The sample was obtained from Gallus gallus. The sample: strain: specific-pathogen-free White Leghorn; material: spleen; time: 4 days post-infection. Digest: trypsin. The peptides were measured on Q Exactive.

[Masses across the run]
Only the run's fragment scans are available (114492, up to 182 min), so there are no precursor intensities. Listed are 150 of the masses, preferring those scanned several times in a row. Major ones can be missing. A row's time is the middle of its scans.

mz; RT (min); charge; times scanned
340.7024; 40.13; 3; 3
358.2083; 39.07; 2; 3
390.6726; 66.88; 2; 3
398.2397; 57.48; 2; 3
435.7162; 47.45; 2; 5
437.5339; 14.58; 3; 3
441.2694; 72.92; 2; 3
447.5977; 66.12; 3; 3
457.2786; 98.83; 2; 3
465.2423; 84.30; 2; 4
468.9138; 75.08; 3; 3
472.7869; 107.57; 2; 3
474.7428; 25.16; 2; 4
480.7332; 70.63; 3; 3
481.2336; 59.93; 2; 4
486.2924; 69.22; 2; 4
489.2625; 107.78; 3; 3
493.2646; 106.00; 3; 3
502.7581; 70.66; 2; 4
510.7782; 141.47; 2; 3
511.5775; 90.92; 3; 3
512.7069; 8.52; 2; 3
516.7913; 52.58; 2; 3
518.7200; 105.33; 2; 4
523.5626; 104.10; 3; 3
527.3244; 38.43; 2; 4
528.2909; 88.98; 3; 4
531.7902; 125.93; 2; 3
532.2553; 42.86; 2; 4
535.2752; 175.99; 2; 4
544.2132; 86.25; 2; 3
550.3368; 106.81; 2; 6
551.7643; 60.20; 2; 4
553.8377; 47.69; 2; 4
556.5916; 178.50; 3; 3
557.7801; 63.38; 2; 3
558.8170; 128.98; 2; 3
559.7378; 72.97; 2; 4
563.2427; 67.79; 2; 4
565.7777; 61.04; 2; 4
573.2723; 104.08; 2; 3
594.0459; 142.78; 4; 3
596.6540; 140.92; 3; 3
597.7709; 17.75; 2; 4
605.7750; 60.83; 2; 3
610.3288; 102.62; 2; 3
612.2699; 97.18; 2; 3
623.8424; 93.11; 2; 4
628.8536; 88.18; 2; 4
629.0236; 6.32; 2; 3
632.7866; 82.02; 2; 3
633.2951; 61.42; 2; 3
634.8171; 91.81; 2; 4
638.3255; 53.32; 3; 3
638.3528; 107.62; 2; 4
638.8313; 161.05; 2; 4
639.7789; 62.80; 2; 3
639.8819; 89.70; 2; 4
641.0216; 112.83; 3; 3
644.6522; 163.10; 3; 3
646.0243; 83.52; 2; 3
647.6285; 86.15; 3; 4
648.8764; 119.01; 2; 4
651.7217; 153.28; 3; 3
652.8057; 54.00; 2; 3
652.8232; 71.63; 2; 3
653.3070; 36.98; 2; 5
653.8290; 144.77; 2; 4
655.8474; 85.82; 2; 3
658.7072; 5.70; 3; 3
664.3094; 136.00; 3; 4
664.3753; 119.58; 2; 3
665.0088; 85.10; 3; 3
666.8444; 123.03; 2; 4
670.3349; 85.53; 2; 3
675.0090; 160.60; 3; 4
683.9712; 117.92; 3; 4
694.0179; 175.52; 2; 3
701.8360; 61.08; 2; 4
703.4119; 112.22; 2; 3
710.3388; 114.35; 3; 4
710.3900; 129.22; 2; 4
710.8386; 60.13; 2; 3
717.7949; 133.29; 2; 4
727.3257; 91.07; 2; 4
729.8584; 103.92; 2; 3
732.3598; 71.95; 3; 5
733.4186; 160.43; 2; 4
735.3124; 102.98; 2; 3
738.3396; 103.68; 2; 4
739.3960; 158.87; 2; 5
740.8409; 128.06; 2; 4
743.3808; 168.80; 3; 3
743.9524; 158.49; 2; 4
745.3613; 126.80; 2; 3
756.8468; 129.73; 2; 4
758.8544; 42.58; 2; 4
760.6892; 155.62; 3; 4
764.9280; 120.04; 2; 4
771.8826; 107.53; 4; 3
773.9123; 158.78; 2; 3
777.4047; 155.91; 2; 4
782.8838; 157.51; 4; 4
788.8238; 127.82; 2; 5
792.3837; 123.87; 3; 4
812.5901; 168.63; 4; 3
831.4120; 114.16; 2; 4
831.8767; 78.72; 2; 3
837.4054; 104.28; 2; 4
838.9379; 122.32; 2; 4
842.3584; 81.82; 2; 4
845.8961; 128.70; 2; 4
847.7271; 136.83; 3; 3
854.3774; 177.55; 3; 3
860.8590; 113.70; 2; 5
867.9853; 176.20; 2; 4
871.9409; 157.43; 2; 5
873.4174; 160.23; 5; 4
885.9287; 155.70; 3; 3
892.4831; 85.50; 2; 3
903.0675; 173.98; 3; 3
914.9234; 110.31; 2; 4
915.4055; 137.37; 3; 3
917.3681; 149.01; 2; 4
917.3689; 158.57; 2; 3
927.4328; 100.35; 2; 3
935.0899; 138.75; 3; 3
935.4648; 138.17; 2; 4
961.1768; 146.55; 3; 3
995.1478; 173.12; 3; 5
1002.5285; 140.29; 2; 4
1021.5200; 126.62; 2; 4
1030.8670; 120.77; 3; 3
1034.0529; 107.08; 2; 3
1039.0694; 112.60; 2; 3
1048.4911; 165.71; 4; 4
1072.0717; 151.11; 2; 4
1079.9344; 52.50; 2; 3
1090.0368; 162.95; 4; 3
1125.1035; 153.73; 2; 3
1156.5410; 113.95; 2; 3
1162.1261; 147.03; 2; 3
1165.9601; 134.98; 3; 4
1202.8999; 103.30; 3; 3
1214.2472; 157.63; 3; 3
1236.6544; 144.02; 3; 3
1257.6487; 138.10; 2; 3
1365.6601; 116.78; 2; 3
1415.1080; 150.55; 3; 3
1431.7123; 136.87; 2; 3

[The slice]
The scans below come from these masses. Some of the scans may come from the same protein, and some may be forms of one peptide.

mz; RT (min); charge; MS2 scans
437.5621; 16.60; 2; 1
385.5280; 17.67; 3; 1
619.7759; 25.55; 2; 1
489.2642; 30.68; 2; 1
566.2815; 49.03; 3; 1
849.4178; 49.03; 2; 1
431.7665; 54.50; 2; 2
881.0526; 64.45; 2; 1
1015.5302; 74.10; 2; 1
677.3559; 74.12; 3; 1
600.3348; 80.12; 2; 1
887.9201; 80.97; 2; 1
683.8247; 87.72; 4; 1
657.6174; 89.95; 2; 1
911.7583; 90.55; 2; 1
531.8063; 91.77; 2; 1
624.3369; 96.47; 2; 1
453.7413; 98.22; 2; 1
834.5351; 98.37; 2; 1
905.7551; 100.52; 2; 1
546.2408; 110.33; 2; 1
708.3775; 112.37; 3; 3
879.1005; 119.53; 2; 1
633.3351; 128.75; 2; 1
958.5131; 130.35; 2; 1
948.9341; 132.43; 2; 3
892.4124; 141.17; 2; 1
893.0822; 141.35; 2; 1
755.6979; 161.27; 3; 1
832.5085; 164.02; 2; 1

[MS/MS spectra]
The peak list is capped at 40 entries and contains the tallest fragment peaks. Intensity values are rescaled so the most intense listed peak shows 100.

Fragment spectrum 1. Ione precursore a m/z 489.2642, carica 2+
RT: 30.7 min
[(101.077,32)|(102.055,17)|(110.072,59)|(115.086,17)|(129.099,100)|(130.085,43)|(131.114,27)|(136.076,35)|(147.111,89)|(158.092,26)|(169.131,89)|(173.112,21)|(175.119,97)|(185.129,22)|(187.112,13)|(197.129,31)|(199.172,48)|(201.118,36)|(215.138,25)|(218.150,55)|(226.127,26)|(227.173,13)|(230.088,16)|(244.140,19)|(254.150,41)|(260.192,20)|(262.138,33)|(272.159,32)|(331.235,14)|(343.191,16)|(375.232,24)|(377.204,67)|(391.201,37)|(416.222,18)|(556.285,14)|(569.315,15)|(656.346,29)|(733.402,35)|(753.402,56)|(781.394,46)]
Suggested sequence: unknown

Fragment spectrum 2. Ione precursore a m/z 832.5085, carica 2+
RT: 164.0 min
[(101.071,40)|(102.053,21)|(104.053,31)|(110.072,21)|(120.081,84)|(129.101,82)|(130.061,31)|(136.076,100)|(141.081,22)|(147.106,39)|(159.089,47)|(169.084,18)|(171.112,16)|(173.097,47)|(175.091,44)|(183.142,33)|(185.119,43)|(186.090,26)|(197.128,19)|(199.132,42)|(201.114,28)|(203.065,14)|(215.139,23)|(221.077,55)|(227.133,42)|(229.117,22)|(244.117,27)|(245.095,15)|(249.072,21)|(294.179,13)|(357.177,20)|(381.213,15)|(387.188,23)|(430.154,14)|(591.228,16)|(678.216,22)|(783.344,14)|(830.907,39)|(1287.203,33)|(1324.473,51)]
Suggested sequence: none found

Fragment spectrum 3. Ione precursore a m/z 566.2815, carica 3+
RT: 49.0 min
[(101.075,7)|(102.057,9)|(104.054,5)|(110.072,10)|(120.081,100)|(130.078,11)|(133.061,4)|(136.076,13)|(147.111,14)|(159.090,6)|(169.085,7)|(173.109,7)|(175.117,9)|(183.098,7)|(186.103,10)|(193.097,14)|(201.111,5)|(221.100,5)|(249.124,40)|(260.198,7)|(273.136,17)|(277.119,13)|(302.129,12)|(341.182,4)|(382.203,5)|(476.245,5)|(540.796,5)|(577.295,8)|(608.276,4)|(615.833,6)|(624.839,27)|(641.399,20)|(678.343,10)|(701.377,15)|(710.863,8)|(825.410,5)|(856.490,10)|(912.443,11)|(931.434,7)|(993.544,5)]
Suggested sequence: FEGDPASHSQPGVQLK (confidence 99%)
Source protein: Septin (RCJMB04_3d14, Q5ZM42)
Fragment annotation:
ion	m/z
Imm-H	110.072
Imm-F	120.081
y1+	147.111
a2+	249.124
y2+	260.198
b2+	277.119
y10++	540.796
internal PASHSQ	608.276
y12-H2O++	615.833
y12++	624.839
y6+	641.399
y14++	710.863
y8+	856.490
y9+	993.544

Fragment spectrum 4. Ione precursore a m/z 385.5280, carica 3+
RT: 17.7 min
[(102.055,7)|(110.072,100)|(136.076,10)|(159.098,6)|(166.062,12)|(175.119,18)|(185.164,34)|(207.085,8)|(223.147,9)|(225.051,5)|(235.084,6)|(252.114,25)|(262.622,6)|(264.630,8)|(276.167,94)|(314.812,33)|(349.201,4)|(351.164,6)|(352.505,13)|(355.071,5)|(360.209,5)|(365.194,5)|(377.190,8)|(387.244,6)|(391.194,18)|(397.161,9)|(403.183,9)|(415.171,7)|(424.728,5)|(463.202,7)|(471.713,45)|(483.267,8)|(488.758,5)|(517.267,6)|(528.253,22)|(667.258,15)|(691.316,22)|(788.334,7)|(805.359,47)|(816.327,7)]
Suggested sequence: VLHNYHDTR (confidence 99%)
Source protein: Septin (RCJMB04_3d14, Q5ZM42)
Fragment annotation:
ion	m/z
Imm-H	110.072
Imm-Y	136.076
y1+	175.119
a2+	185.164
y4++	264.630
y2+	276.167
y7+++	314.812
y8+++	352.505
internal LHN	365.194
y3+	391.194
y6++	403.183
internal HNY	415.171
y7-NH3++	463.202
y7++	471.713
y4+	528.253
y5+	691.316
y6-NH3+	788.334
y6+	805.359

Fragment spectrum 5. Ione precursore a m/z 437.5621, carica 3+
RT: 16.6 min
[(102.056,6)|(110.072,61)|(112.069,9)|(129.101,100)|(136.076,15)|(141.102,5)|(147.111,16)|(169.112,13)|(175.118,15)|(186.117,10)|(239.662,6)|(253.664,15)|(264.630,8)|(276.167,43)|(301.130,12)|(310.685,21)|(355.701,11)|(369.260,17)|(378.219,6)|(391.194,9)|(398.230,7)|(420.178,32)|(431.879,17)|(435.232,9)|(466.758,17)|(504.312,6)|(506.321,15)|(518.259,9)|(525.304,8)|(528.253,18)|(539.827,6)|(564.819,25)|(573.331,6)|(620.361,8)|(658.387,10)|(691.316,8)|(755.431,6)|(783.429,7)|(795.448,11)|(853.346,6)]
Compared with scan 4, this peptide measures about 156.10 Da heavier. The peaks in common include scan 4's y1+, y2+, y3+, y4+, y4++ and y5+.
Suggested sequence: RVLHNYHDTR (confidence 99%)
Source protein: Septin (RCJMB04_3d14, Q5ZM42)
Fragment annotation:
ion	m/z
Imm-H	110.072
Imm-Y	136.076
y1+	175.118
b4++	253.664
y4++	264.630
y2+	276.167
internal YH	301.130
b5++	310.685
b3+	369.260
y3+	391.194
b4+	506.321
b8++	518.259
y4+	528.253
b5+	620.361
y5+	691.316
a6+	755.431
b6+	783.429

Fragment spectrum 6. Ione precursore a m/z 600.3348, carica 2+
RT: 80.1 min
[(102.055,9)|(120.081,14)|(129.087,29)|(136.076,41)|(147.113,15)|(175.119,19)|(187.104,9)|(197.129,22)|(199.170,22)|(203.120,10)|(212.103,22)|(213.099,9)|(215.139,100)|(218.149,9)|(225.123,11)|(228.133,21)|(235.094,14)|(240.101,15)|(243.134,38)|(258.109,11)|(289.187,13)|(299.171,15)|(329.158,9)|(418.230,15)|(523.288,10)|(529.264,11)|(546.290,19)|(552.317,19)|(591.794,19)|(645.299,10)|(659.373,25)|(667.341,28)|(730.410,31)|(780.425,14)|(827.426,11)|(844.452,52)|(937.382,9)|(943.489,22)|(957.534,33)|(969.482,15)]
Suggested sequence: EIINALQEAAK (confidence 99%)
Source protein: Enoyl-CoA delta isomerase 2 (ECI2, A0A8V0YAB8)
Fragment annotation:
ion	m/z
a1+	102.055
y1+	147.113
a2+	215.139
y2+	218.149
b2-H2O+	225.123
internal IN	228.133
b2+	243.134
y3+	289.187
internal INA	299.171
y4+	418.230
b5-H2O+	523.288
y5-NH3+	529.264
y5+	546.290
y6+	659.373
y7+	730.410
y8-NH3+	827.426
y8+	844.452
y9+	957.534
Apparently also in the isolation window: QEYLDTLYR, 2+, precursor 600.80. Ions: y1+ 175.119, b2+ 258.109, y4+ 552.317, y5+ 667.341, y6+ 780.425, y7+ 943.489

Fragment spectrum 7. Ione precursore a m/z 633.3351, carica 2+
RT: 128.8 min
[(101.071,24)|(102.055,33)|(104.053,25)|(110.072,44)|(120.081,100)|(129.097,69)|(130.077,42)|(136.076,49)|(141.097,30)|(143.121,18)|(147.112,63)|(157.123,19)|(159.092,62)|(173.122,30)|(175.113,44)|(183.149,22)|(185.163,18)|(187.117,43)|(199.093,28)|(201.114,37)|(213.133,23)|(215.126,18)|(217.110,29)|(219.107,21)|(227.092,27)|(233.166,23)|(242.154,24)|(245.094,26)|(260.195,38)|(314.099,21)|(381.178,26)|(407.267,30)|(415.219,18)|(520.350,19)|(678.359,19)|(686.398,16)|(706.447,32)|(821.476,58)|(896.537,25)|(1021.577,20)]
Suggested sequence: no peptide assigned

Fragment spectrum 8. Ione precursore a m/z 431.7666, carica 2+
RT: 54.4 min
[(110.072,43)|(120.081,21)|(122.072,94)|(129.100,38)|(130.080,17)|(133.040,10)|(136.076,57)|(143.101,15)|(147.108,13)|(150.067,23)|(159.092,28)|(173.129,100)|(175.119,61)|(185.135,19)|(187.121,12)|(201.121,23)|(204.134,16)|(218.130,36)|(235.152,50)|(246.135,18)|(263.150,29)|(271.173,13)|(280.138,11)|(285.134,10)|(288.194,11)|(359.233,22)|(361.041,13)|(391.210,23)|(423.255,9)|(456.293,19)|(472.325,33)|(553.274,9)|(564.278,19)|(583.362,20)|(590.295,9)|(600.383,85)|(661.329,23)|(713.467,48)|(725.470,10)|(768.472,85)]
Suggested sequence: none found

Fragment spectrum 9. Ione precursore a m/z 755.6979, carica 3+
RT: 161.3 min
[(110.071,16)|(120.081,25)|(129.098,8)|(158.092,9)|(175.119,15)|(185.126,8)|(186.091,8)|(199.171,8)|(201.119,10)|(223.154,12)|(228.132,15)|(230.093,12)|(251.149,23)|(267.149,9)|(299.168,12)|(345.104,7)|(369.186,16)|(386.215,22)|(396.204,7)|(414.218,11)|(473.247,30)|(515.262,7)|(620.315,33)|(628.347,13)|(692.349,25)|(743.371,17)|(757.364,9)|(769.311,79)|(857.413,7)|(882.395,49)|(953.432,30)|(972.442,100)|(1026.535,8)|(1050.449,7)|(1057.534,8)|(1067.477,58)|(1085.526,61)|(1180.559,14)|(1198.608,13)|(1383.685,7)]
Suggested sequence: HLYTLDGGDIINALC[Methylthio]FSPNR (confidence 99%)
Source protein: Small ribosomal subunit protein RACK1 (RACK1, P63247)
Fragment annotation:
ion	m/z
Imm-H	110.071
Imm-F	120.081
y1-NH3+	158.092
y1+	175.119
internal AL	185.126
a2+	223.154
b2+	251.149
internal DGGD	345.104
y3-NH3+	369.186
y3+	386.215
b3-H2O+	396.204
y4+	473.247
b4+	515.262
y5+	620.315
b5+	628.347
b13++	692.349
b6+	743.371
y6+	769.311
b8+	857.413
y7+	882.395
y8+	953.432
b9+	972.442
y9-NH3+	1050.449
a10+	1057.534
y9+	1067.477
b10+	1085.526
y10+	1180.559
b11+	1198.608
b13+	1383.685

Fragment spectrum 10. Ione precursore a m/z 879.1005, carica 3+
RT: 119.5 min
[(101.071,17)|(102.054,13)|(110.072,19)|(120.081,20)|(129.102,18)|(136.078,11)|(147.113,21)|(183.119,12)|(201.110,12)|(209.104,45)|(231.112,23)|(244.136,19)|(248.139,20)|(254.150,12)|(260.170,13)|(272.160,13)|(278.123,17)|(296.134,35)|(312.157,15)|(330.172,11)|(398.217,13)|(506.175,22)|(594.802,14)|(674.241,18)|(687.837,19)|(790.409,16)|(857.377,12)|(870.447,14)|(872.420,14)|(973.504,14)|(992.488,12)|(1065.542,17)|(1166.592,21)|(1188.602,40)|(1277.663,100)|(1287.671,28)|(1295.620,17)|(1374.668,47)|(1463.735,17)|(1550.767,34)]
Suggested sequence: QFGDNEAITQEIVGSAHVENYALK via the M+2 peak (confidence 60%)
Source protein: Vacuolar protein sorting-associated protein VTA1 homolog (VTA1, A0A1L1RRM0), if the peptide is right
Fragment annotation:
ion	m/z
a1+	101.071
Imm-E	102.054
Imm-H	110.072
Imm-F	120.081
y1-H2O+	129.102
Imm-Y	136.078
y1+	147.113
a2+	248.139
internal SAH-H2O	278.123
internal SAH	296.134
y11++	594.802
b6-NH3+	674.241
b8-H2O+	857.377
y8+	973.504
y11+	1188.602
y12+	1287.671

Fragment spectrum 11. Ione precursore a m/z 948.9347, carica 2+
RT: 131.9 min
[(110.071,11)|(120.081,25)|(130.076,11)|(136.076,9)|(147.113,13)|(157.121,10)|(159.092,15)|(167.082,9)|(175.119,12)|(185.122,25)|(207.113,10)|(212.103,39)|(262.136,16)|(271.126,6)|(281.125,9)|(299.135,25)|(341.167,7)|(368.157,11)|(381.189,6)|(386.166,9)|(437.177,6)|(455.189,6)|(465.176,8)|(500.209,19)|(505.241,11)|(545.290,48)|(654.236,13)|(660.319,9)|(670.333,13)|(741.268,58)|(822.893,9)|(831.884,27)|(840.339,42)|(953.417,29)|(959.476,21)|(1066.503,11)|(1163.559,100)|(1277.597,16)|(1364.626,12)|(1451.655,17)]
Suggested sequence: FSPNSSNPIIVSC[Methylthio]GWDK (confidence 99%)
Source protein: Small ribosomal subunit protein RACK1 (RACK1, P63247)
Fragment annotation:
ion	m/z
Imm-F	120.081
y1+	147.113
Imm-W	159.092
a2+	207.113
internal PN	212.103
y2+	262.136
internal SPN-H2O	281.125
internal SPN	299.135
internal SPNS	386.166
internal PNSSN	500.209
y4+	505.241
y5+	654.236
y6+	741.268
y15++	831.884
y7+	840.339
y8+	953.417
y9+	1066.503
y10+	1163.559
y11+	1277.597
y12+	1364.626
y13+	1451.655

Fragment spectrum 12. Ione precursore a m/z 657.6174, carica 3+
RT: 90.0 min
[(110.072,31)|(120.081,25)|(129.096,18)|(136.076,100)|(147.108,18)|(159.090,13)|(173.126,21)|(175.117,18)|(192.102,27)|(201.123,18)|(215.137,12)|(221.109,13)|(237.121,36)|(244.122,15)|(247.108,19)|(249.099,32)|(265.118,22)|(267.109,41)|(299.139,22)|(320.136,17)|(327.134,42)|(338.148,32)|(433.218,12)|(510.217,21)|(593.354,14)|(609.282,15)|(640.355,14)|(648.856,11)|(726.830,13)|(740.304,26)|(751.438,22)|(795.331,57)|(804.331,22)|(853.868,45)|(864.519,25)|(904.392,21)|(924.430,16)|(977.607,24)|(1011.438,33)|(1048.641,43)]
Suggested sequence: YTVQDESHSEWVSC[Methylthio]VR (confidence 99%)
Source protein: Small ribosomal subunit protein RACK1 (RACK1, P63247)
Fragment annotation:
ion	m/z
Imm-H	110.072
Imm-Y	136.076
Imm-W	159.090
y1+	175.117
internal TV	201.123
a2+	237.121
b2-H2O+	247.108
b2+	265.118
y4+	510.217
y5+	609.282
y12++	740.304
y13-H2O++	795.331
y13++	804.331
y14++	853.868
y15++	904.392
y8+	1011.438
Apparently also in the isolation window: EHALLAYTLGVK, 2+, precursor 657.87. Ions: b2+ 267.109, b3+ 338.148, y7+ 751.438, y8+ 864.519, y9+ 977.607, y10+ 1048.641

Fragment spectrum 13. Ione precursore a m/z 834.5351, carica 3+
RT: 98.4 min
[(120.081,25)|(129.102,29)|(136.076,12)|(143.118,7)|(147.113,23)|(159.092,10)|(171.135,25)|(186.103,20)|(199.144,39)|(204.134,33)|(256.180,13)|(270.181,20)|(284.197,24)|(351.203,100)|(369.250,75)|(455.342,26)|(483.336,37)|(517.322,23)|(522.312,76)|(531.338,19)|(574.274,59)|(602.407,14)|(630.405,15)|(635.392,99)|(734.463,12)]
Suggested sequence: unassigned

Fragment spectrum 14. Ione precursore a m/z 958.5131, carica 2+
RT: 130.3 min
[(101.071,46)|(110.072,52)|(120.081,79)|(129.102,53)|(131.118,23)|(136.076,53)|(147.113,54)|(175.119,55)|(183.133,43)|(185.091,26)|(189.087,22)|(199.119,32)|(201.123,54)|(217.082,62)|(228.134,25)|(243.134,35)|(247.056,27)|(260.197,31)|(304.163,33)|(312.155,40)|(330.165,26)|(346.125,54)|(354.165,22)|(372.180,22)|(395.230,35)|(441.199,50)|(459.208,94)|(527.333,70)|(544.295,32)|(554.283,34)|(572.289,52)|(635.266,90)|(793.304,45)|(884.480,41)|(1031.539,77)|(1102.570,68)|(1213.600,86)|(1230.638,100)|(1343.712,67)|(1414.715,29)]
Suggested sequence: LSEELIQAFNNEGPIIK via the M+1 peak (confidence 99%)
Source protein: Small ribosomal subunit protein uS7m (MRPS7, Q5ZMU0)
Fragment annotation:
ion	m/z
Imm-Q	101.071
Imm-F	120.081
y1-H2O+	129.102
y1+	147.113
internal SE-CO	189.087
b2+	201.123
internal SE	217.082
internal EL	243.134
y2+	260.197
b3-H2O+	312.155
b3+	330.165
internal SEE	346.125
b4-H2O+	441.199
b4+	459.208
a5+	544.295
b5-H2O+	554.283
b5+	572.289
b9+	1031.539
y11+	1230.638

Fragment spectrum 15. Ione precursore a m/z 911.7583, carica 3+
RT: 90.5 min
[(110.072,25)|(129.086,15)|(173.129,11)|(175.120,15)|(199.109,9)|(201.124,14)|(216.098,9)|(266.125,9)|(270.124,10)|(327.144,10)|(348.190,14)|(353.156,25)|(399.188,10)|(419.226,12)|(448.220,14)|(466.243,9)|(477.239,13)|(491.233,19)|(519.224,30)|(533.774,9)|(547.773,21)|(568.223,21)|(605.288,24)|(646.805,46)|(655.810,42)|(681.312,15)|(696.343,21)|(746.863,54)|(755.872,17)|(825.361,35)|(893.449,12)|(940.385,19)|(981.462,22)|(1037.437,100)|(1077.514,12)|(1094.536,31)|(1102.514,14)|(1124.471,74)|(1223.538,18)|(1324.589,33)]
Suggested sequence: TNHIGHTGYLN[Deamidated]TVTVSPDGSLC[Methylthio]ASGGK (confidence 98%)
Source protein: Small ribosomal subunit protein RACK1 (RACK1, P63247)
Fragment annotation:
ion	m/z
Imm-H	110.072
internal TV-CO	173.129
internal TV	201.124
b2+	216.098
y4+	348.190
b3+	353.156
internal VSPD	399.188
y5+	419.226
b4+	466.243
b9++	491.233
y11++	519.224
b10++	547.773
y6+	568.223
b11++	605.288
b12-H2O++	646.805
b12++	655.810
y7+	681.312
b13-H2O++	696.343
b14-H2O++	746.863
b14++	755.872
y9+	825.361
y10+	940.385
b9+	981.462
y11+	1037.437
b10-NH3+	1077.514
b10+	1094.536
y12+	1124.471
y13+	1223.538
y14+	1324.589

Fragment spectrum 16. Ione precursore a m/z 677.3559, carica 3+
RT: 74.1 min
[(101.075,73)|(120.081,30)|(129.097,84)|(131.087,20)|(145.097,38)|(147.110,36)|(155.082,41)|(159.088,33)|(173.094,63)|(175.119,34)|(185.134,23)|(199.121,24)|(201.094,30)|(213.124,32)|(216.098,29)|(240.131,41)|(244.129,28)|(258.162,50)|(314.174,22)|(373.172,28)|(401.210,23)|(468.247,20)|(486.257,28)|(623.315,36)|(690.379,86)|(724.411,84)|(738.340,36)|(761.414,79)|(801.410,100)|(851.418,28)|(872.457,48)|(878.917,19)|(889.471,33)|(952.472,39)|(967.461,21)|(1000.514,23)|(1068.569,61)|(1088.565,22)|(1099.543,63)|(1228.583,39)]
Suggested sequence: TAAELLQSQAQQAGGSQTLK (confidence 90%)
Source protein: Septin (RCJMB04_3d14, Q5ZM42)
Fragment annotation:
ion	m/z
a2+	145.097
b2-H2O+	155.082
b2+	173.094
b3+	244.129
b4+	373.172
b5-H2O+	468.247
b5+	486.257
y7+	690.379
y8+	761.414
y9-NH3+	872.457
y9+	889.471
y10-NH3+	1000.514
y11+	1088.565

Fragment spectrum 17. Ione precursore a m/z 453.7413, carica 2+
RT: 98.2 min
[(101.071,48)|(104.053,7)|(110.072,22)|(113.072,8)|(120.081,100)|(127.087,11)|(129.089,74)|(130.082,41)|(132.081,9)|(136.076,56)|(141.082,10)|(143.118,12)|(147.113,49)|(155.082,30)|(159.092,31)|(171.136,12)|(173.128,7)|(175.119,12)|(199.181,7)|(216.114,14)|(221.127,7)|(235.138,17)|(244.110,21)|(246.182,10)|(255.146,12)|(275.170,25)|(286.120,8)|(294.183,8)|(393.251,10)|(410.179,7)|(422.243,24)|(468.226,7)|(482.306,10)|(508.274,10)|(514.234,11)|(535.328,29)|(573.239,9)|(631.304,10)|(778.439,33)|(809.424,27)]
Suggested sequence: PGMLDFVK (confidence 99%)
Source protein: Enoyl-CoA delta isomerase 2 (ECI2, A0A8V0YAB8)
Fragment annotation:
ion	m/z
Imm-M	104.053
Imm-F	120.081
a2+	127.087
y1+	147.113
b2+	155.082
y2+	246.182
b3+	286.120
y3+	393.251
y4+	508.274
b5+	514.234
y7+	809.424

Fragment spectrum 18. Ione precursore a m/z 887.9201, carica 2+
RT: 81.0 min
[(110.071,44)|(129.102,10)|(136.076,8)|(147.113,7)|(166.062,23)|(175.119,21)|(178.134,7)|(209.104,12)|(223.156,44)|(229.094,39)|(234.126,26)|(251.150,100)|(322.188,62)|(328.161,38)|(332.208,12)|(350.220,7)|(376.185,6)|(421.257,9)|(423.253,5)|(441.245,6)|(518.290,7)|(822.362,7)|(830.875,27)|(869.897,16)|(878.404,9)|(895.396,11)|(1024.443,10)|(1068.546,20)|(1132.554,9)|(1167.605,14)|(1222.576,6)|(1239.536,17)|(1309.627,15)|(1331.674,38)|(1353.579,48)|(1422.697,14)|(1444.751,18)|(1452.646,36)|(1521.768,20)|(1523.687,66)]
Suggested sequence: LHAVNSQEC[Methylthio]EVLTER via the M+1 peak (confidence 99%)
Source protein: Enoyl-CoA delta isomerase 2 (ECI2, A0A8V0YAB8)
Fragment annotation:
ion	m/z
Imm-H	110.071
y1+	175.119
internal HA	209.104
a2+	223.156
b2+	251.150
b3+	322.188
b4+	421.257
y4+	518.290
y14-NH3++	822.362
y14++	830.875
prec-H2O++	878.404
y7+	895.396
y8+	1024.443
y10+	1239.536
y11+	1353.579
y12+	1452.646
y13+	1523.687

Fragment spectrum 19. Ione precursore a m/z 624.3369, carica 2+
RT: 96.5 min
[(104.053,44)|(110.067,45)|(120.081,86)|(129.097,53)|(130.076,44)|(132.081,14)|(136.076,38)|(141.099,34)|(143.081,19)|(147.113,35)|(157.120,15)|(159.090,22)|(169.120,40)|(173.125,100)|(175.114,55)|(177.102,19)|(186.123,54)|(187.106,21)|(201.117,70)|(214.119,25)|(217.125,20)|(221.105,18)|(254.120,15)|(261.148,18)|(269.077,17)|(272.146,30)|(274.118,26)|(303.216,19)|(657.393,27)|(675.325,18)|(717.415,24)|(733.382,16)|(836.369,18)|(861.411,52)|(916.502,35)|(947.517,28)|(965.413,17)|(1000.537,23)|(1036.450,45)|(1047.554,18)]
Suggested sequence: SLMAQTLENIK (confidence 90%)
Source protein: Small ribosomal subunit protein uS7m (MRPS7, Q5ZMU0)
Fragment annotation:
ion	m/z
Imm-M	104.053
y1+	147.113
y6+	717.415
y8+	916.502
y9+	1047.554

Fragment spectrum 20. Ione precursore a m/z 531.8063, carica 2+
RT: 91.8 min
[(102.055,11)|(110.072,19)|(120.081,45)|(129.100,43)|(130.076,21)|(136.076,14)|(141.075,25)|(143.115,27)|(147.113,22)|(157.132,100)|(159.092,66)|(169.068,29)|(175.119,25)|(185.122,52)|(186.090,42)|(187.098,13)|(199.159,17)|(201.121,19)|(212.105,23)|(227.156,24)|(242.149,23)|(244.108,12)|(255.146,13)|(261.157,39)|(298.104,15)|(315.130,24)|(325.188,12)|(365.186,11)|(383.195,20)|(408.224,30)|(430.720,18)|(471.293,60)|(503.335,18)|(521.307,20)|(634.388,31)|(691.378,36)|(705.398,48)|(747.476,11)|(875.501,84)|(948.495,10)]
Suggested sequence: ANEILLFNK via the M+1 peak (confidence 99%)
Source protein: Enoyl-CoA delta isomerase 2 (ECI2, A0A8V0YAB8)
Fragment annotation:
ion	m/z
Imm-E	102.055
Imm-F	120.081
y1+	147.113
b2+	186.090
y2+	261.157
b3-NH3+	298.104
b3+	315.130
y3+	408.224
y4+	521.307
y5+	634.388
y6+	747.476

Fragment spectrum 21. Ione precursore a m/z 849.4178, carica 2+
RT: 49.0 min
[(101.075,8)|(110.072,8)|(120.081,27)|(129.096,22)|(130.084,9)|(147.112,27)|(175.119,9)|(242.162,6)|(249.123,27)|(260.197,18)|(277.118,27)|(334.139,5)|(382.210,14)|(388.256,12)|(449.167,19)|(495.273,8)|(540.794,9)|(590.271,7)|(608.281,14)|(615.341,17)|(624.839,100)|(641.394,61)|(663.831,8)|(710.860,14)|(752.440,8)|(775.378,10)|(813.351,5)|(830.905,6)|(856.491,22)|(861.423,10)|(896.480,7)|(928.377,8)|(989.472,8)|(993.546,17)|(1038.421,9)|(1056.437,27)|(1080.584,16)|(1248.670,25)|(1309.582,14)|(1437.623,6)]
Suggested sequence: FEGDPASHSQPGVQLK via the M+1 peak (confidence 99%)
Source protein: Septin (RCJMB04_3d14, Q5ZM42)
Fragment annotation:
ion	m/z
Imm-H	110.072
Imm-F	120.081
y1-NH3+	130.084
y1+	147.112
a2+	249.123
y2+	260.197
b2+	277.118
b3+	334.139
internal QPGV	382.210
y3+	388.256
b4+	449.167
y10++	540.794
internal PASHSQ	608.281
y12++	624.839
y6+	641.394
y14++	710.860
y15++	775.378
y8+	856.491
b9+	928.377
y9+	993.546
b10-H2O+	1038.421
b10+	1056.437
y10+	1080.584
y12+	1248.670
b13+	1309.582

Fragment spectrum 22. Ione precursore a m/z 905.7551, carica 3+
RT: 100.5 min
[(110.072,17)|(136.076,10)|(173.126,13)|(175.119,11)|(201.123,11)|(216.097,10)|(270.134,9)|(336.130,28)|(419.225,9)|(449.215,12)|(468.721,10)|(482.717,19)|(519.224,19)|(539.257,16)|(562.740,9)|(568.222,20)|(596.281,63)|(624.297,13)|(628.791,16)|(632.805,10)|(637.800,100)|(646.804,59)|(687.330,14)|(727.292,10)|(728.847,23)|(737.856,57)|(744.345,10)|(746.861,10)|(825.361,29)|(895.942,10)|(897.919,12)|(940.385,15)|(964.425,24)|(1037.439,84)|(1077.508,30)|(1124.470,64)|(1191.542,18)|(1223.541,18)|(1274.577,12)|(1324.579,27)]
Relative to scan 15, this peptide measures about 18.01 Da lighter. The peaks in common include that scan's y6+, y9+, y10+, y11+, y11++, y12+, y13+ and y14+. Moved by the same mass, divided by the ion's charge: scan 15's b11++ to 596.281, b12++ to 646.804, b14++ to 746.861.
Suggested sequence: TN[Ammonia-loss]HIGHTGYLNTVTVSPDGSLC[Methylthio]ASGGK (confidence 70%)
Source protein: Small ribosomal subunit protein RACK1 (RACK1, P63247), if the peptide is right
Fragment annotation:
ion	m/z
Imm-H	110.072
Imm-Y	136.076
internal TV-CO	173.126
internal TV	201.123
internal NT	216.097
b3+	336.130
y5+	419.225
b4+	449.215
b9++	482.717
y11++	519.224
b10++	539.257
y12++	562.740
y6+	568.222
b11++	596.281
b12-H2O++	637.800
b12++	646.804
b13-H2O++	687.330
b14-H2O++	737.856
b7+	744.345
b14++	746.861
y9+	825.361
y10+	940.385
b9+	964.425
y11+	1037.439
b10+	1077.508
y12+	1124.470
b11+	1191.542
y13+	1223.541
y14+	1324.579

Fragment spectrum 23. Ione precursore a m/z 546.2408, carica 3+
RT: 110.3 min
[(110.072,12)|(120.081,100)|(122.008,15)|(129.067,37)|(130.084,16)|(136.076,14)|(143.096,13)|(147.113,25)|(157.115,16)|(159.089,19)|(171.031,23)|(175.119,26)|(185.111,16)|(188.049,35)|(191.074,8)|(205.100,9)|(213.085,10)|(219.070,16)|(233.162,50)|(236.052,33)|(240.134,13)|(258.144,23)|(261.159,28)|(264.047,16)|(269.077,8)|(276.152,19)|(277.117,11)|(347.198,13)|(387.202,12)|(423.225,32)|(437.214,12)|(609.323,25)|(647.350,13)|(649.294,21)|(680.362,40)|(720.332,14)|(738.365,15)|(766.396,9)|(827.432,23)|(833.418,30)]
Suggested sequence: not identified

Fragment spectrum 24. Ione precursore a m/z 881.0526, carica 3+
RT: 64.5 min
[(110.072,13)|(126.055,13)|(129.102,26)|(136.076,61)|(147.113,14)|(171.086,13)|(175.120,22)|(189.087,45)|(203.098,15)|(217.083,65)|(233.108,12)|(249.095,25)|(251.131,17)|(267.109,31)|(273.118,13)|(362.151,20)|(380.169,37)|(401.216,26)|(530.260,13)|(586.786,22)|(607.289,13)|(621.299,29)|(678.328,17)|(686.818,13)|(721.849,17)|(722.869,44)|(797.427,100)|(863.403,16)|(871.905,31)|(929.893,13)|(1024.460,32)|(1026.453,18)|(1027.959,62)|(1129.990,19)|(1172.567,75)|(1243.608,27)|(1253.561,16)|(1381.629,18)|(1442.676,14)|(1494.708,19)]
Suggested sequence: SEYSEIDEEDAQAPYDPNGKPER via the M+2 peak (confidence 90%)
Source protein: DNA-directed RNA polymerase II subunit RPB3 (POLR2C, E1BV97)
Fragment annotation:
ion	m/z
Imm-Y	136.076
y1+	175.120
a2+	189.087
b2+	217.083
y3+	401.216
y10++	586.786
y13++	721.849
y7+	797.427
y10+	1172.567
y11+	1243.608
y13+	1442.676

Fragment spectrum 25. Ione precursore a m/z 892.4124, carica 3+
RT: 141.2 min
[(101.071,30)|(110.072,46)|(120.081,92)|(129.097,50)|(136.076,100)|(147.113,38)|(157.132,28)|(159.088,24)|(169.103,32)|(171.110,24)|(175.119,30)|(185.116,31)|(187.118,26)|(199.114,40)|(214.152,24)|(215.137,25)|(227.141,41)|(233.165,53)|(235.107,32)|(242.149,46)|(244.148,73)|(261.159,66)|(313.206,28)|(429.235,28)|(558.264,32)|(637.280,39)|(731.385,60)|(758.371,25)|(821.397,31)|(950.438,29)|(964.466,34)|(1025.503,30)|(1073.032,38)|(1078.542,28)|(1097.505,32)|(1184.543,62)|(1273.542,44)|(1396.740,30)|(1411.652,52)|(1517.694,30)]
Suggested sequence: ATFHTPFSQLGQSPEGC[Methylthio]SSYLFPK (confidence 60%)
Source protein: Enoyl-CoA delta isomerase 2 (ECI2, A0A8V0YAB8), if the peptide is right
Fragment annotation:
ion	m/z
Imm-Q	101.071
Imm-H	110.072
Imm-F	120.081
Imm-Y	136.076
y1+	147.113
y2-NH3+	227.141
y4-NH3++	244.148
b5+	558.264
y11++	637.280
y11+	1273.542

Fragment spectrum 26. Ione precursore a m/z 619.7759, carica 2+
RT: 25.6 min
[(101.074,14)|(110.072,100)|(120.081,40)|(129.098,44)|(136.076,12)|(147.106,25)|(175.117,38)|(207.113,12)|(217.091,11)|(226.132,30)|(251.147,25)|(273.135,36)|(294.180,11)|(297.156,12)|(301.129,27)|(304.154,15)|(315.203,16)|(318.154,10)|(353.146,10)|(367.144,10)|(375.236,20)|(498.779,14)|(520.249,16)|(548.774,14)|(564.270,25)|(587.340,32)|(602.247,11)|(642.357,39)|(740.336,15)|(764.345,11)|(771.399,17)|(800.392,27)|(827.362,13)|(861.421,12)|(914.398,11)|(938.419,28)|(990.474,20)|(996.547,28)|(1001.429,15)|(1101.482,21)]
Suggested sequence: HYGEDSQQFK (confidence 90%)
Source protein: Renin receptor (ATP6AP2, A0A8V0XAH4)
Fragment annotation:
ion	m/z
Imm-H	110.072
Imm-F	120.081
Imm-Y	136.076
a2+	273.135
y2+	294.180
b2+	301.129
y8+	938.419
y9+	1101.482

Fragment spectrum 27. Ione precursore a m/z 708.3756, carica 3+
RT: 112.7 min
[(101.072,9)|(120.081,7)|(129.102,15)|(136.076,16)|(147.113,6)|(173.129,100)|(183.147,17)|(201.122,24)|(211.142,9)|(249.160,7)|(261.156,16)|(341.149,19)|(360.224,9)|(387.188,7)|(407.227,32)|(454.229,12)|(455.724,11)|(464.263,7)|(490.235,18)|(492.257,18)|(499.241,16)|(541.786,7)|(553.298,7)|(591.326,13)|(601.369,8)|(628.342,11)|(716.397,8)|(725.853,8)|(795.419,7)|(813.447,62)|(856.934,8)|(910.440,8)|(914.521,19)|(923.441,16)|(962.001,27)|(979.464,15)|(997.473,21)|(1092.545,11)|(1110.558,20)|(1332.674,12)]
Suggested sequence: TVPLSGHVGFDSLPDQLVNK (confidence 99%)
Source protein: Septin (RCJMB04_3d14, Q5ZM42)
Fragment annotation:
ion	m/z
Imm-Q	101.072
Imm-F	120.081
y1-H2O+	129.102
y1+	147.113
a2+	173.129
b2+	201.122
y2+	261.156
y3+	360.224
y7++	407.227
internal LPDQ	454.229
internal PLSGH	492.257
internal PDQLV	553.298
internal PLSGHV	591.326
y5+	601.369
y6+	716.397
y7+	813.447
y16++	856.934
y18++	962.001
b11-H2O+	1092.545
b11+	1110.558
y12+	1332.674

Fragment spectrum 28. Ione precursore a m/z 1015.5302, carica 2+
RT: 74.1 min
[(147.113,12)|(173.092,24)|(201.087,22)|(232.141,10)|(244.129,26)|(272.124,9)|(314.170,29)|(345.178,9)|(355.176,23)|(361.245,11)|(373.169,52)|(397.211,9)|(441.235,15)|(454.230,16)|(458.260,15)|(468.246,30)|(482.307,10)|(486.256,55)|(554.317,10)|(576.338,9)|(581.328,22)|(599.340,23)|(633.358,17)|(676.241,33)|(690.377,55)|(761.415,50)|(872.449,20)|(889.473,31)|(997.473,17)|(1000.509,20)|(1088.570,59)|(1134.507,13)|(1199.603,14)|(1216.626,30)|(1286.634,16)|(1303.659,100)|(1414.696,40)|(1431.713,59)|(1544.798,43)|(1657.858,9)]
Same neutral mass as scan 16, at another charge and at about the same time. Recurring here: that scan's b2+, b3+, b4+, b5+, y7+, y8+, y9+ and y11+.
Suggested sequence: TAAELLQSQAQQAGGSQTLK (confidence 99%)
Source protein: Septin (RCJMB04_3d14, Q5ZM42)
Fragment annotation:
ion	m/z
y1+	147.113
b2+	173.092
internal AE	201.087
b3+	244.129
internal AAE	272.124
internal AEL	314.170
a4+	345.178
y3+	361.245
b4+	373.169
a5+	458.260
b5-H2O+	468.246
b5+	486.256
y5+	576.338
b6-H2O+	581.328
b6+	599.340
y6+	633.358
y7+	690.377
y8+	761.415
y9-NH3+	872.449
y9+	889.473
y10-NH3+	1000.509
y11+	1088.570
y12-NH3+	1199.603
y12+	1216.626
y13-NH3+	1286.634
y13+	1303.659
y14-NH3+	1414.696
y14+	1431.713
y15+	1544.798

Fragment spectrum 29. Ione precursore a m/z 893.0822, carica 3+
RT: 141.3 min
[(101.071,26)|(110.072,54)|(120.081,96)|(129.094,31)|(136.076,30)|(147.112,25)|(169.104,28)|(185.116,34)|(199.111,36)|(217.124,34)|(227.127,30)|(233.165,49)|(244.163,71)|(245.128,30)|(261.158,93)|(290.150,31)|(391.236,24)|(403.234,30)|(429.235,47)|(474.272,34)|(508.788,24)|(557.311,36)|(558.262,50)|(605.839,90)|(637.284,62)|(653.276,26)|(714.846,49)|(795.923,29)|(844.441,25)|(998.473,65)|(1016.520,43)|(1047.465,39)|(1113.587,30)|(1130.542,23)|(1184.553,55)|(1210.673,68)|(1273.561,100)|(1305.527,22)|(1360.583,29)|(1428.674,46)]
Suggested sequence: ATFHTPFSQLGQSPEGC[Methylthio]SSYLFPK via the M+2 peak (confidence 90%)
Source protein: Enoyl-CoA delta isomerase 2 (ECI2, A0A8V0YAB8)
Fragment annotation:
ion	m/z
Imm-Q	101.071
Imm-H	110.072
Imm-F	120.081
Imm-Y	136.076
y1+	147.112
y2+	244.163
y3+	391.236
b5+	558.262
y11++	637.284
y9+	1047.465
b10+	1130.542
y11+	1273.561
y12+	1360.583

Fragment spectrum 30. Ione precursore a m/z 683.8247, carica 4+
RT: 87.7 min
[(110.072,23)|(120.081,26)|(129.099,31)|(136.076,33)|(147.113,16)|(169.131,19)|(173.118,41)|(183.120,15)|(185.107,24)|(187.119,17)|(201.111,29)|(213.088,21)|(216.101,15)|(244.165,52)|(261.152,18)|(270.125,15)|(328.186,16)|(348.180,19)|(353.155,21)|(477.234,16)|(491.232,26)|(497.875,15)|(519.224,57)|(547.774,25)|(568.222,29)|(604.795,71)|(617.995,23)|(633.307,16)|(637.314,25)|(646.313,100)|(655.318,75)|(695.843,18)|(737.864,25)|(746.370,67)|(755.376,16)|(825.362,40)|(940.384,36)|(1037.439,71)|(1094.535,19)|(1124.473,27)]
Compared with scan 15, this peptide measures about 0.98 Da lighter. Shared peaks include that scan's b10+, b10++, y6+, y9+, y10+, y11+, y11++ and y12+. Shifted by that mass, divided by the ion's charge: that scan's b11++ to 604.795, b12++ to 655.318, b14++ to 755.376.
Suggested sequence: TNHIGHTGYLNTVTVSPDGSLC[Methylthio]ASGGK (confidence 99%)
Source protein: Small ribosomal subunit protein RACK1 (RACK1, P63247)
Fragment annotation:
ion	m/z
Imm-H	110.072
Imm-Y	136.076
y1+	147.113
y5-H2O++	201.111
internal PD	213.088
b2+	216.101
b3+	353.155
b9++	491.232
y11++	519.224
b10++	547.774
y6+	568.222
b11++	604.795
b12-H2O++	646.313
b12++	655.318
b13-H2O++	695.843
b14-H2O++	746.370
b14++	755.376
y9+	825.362
y10+	940.384
y11+	1037.439
b10+	1094.535
y12+	1124.473

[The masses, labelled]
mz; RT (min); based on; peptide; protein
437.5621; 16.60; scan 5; RVLHNYHDTR; Septin (Q5ZM42)
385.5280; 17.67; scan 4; VLHNYHDTR; Septin (Q5ZM42)
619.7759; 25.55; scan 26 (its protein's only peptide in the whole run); HYGEDSQQFK; ATP6AP2 (rests on one peptide)
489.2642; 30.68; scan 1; no label; -
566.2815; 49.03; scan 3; FEGDPASHSQPGVQLK; Septin (Q5ZM42)
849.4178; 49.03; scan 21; FEGDPASHSQPGVQLK via the M+1 peak; Septin (Q5ZM42)
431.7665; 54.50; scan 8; no label; -
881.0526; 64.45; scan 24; SEYSEIDEEDAQAPYDPNGKPER via the M+2 peak; POLR2C
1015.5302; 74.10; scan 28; TAAELLQSQAQQAGGSQTLK; Septin (Q5ZM42)
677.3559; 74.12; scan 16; TAAELLQSQAQQAGGSQTLK; Septin (Q5ZM42)
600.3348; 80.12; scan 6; EIINALQEAAK; ECI2
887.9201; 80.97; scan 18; LHAVNSQEC[Methylthio]EVLTER via the M+1 peak; ECI2
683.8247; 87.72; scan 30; TNHIGHTGYLNTVTVSPDGSLC[Methylthio]ASGGK; RACK1
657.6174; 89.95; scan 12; YTVQDESHSEWVSC[Methylthio]VR; RACK1
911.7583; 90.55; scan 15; TNHIGHTGYLN[Deamidated]TVTVSPDGSLC[Methylthio]ASGGK; RACK1
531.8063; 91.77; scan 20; ANEILLFNK via the M+1 peak; ECI2
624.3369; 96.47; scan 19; SLMAQTLENIK; MRPS7
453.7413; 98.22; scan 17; PGMLDFVK; ECI2
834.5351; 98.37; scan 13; no label; -
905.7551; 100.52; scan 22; TN[Ammonia-loss]HIGHTGYLNTVTVSPDGSLC[Methylthio]ASGGK (uncertain); RACK1, if the peptide is right
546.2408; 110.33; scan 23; no label; -
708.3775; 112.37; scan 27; TVPLSGHVGFDSLPDQLVNK; Septin (Q5ZM42)
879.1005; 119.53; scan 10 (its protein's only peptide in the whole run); QFGDNEAITQEIVGSAHVENYALK via the M+2 peak (uncertain); VTA1, if the peptide is right (rests on one peptide)
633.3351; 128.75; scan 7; no label; -
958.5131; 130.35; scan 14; LSEELIQAFNNEGPIIK via the M+1 peak; MRPS7
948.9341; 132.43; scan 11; FSPNSSNPIIVSC[Methylthio]GWDK; RACK1
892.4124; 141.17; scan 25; ATFHTPFSQLGQSPEGC[Methylthio]SSYLFPK (uncertain); ECI2, if the peptide is right
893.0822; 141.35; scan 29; ATFHTPFSQLGQSPEGC[Methylthio]SSYLFPK via the M+2 peak; ECI2
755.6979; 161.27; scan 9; HLYTLDGGDIINALC[Methylthio]FSPNR; RACK1
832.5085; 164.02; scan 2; no label; -

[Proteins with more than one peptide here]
- Scans 3, 4, 5, 16, 21, 27 and 28: 5 peptides of Septin (RCJMB04_3d14, Q5ZM42). These scans cover residues 15-34, 66-81, 137-146 and 400-419 of its 426 residues.
- Scans 6, 17, 18, 20 and 29: 5 peptides of Enoyl-CoA delta isomerase 2 (ECI2, A0A8V0YAB8). These scans cover residues 88-95, 178-188, 273-296, 303-311 and 367-381 of its 401 residues. Scan 25 may belong here too.
- Scans 9, 11, 12, 15 and 30: 4 peptides of Small ribosomal subunit protein RACK1 (RACK1, P63247). These scans cover residues 140-172, 186-212 and 226-245 of its 317 residues. Scan 22 may belong here too.
- Scans 14 and 19: 2 peptides of Small ribosomal subunit protein uS7m (MRPS7, Q5ZMU0). These scans cover residues 100-110 and 196-212 of its 233 residues.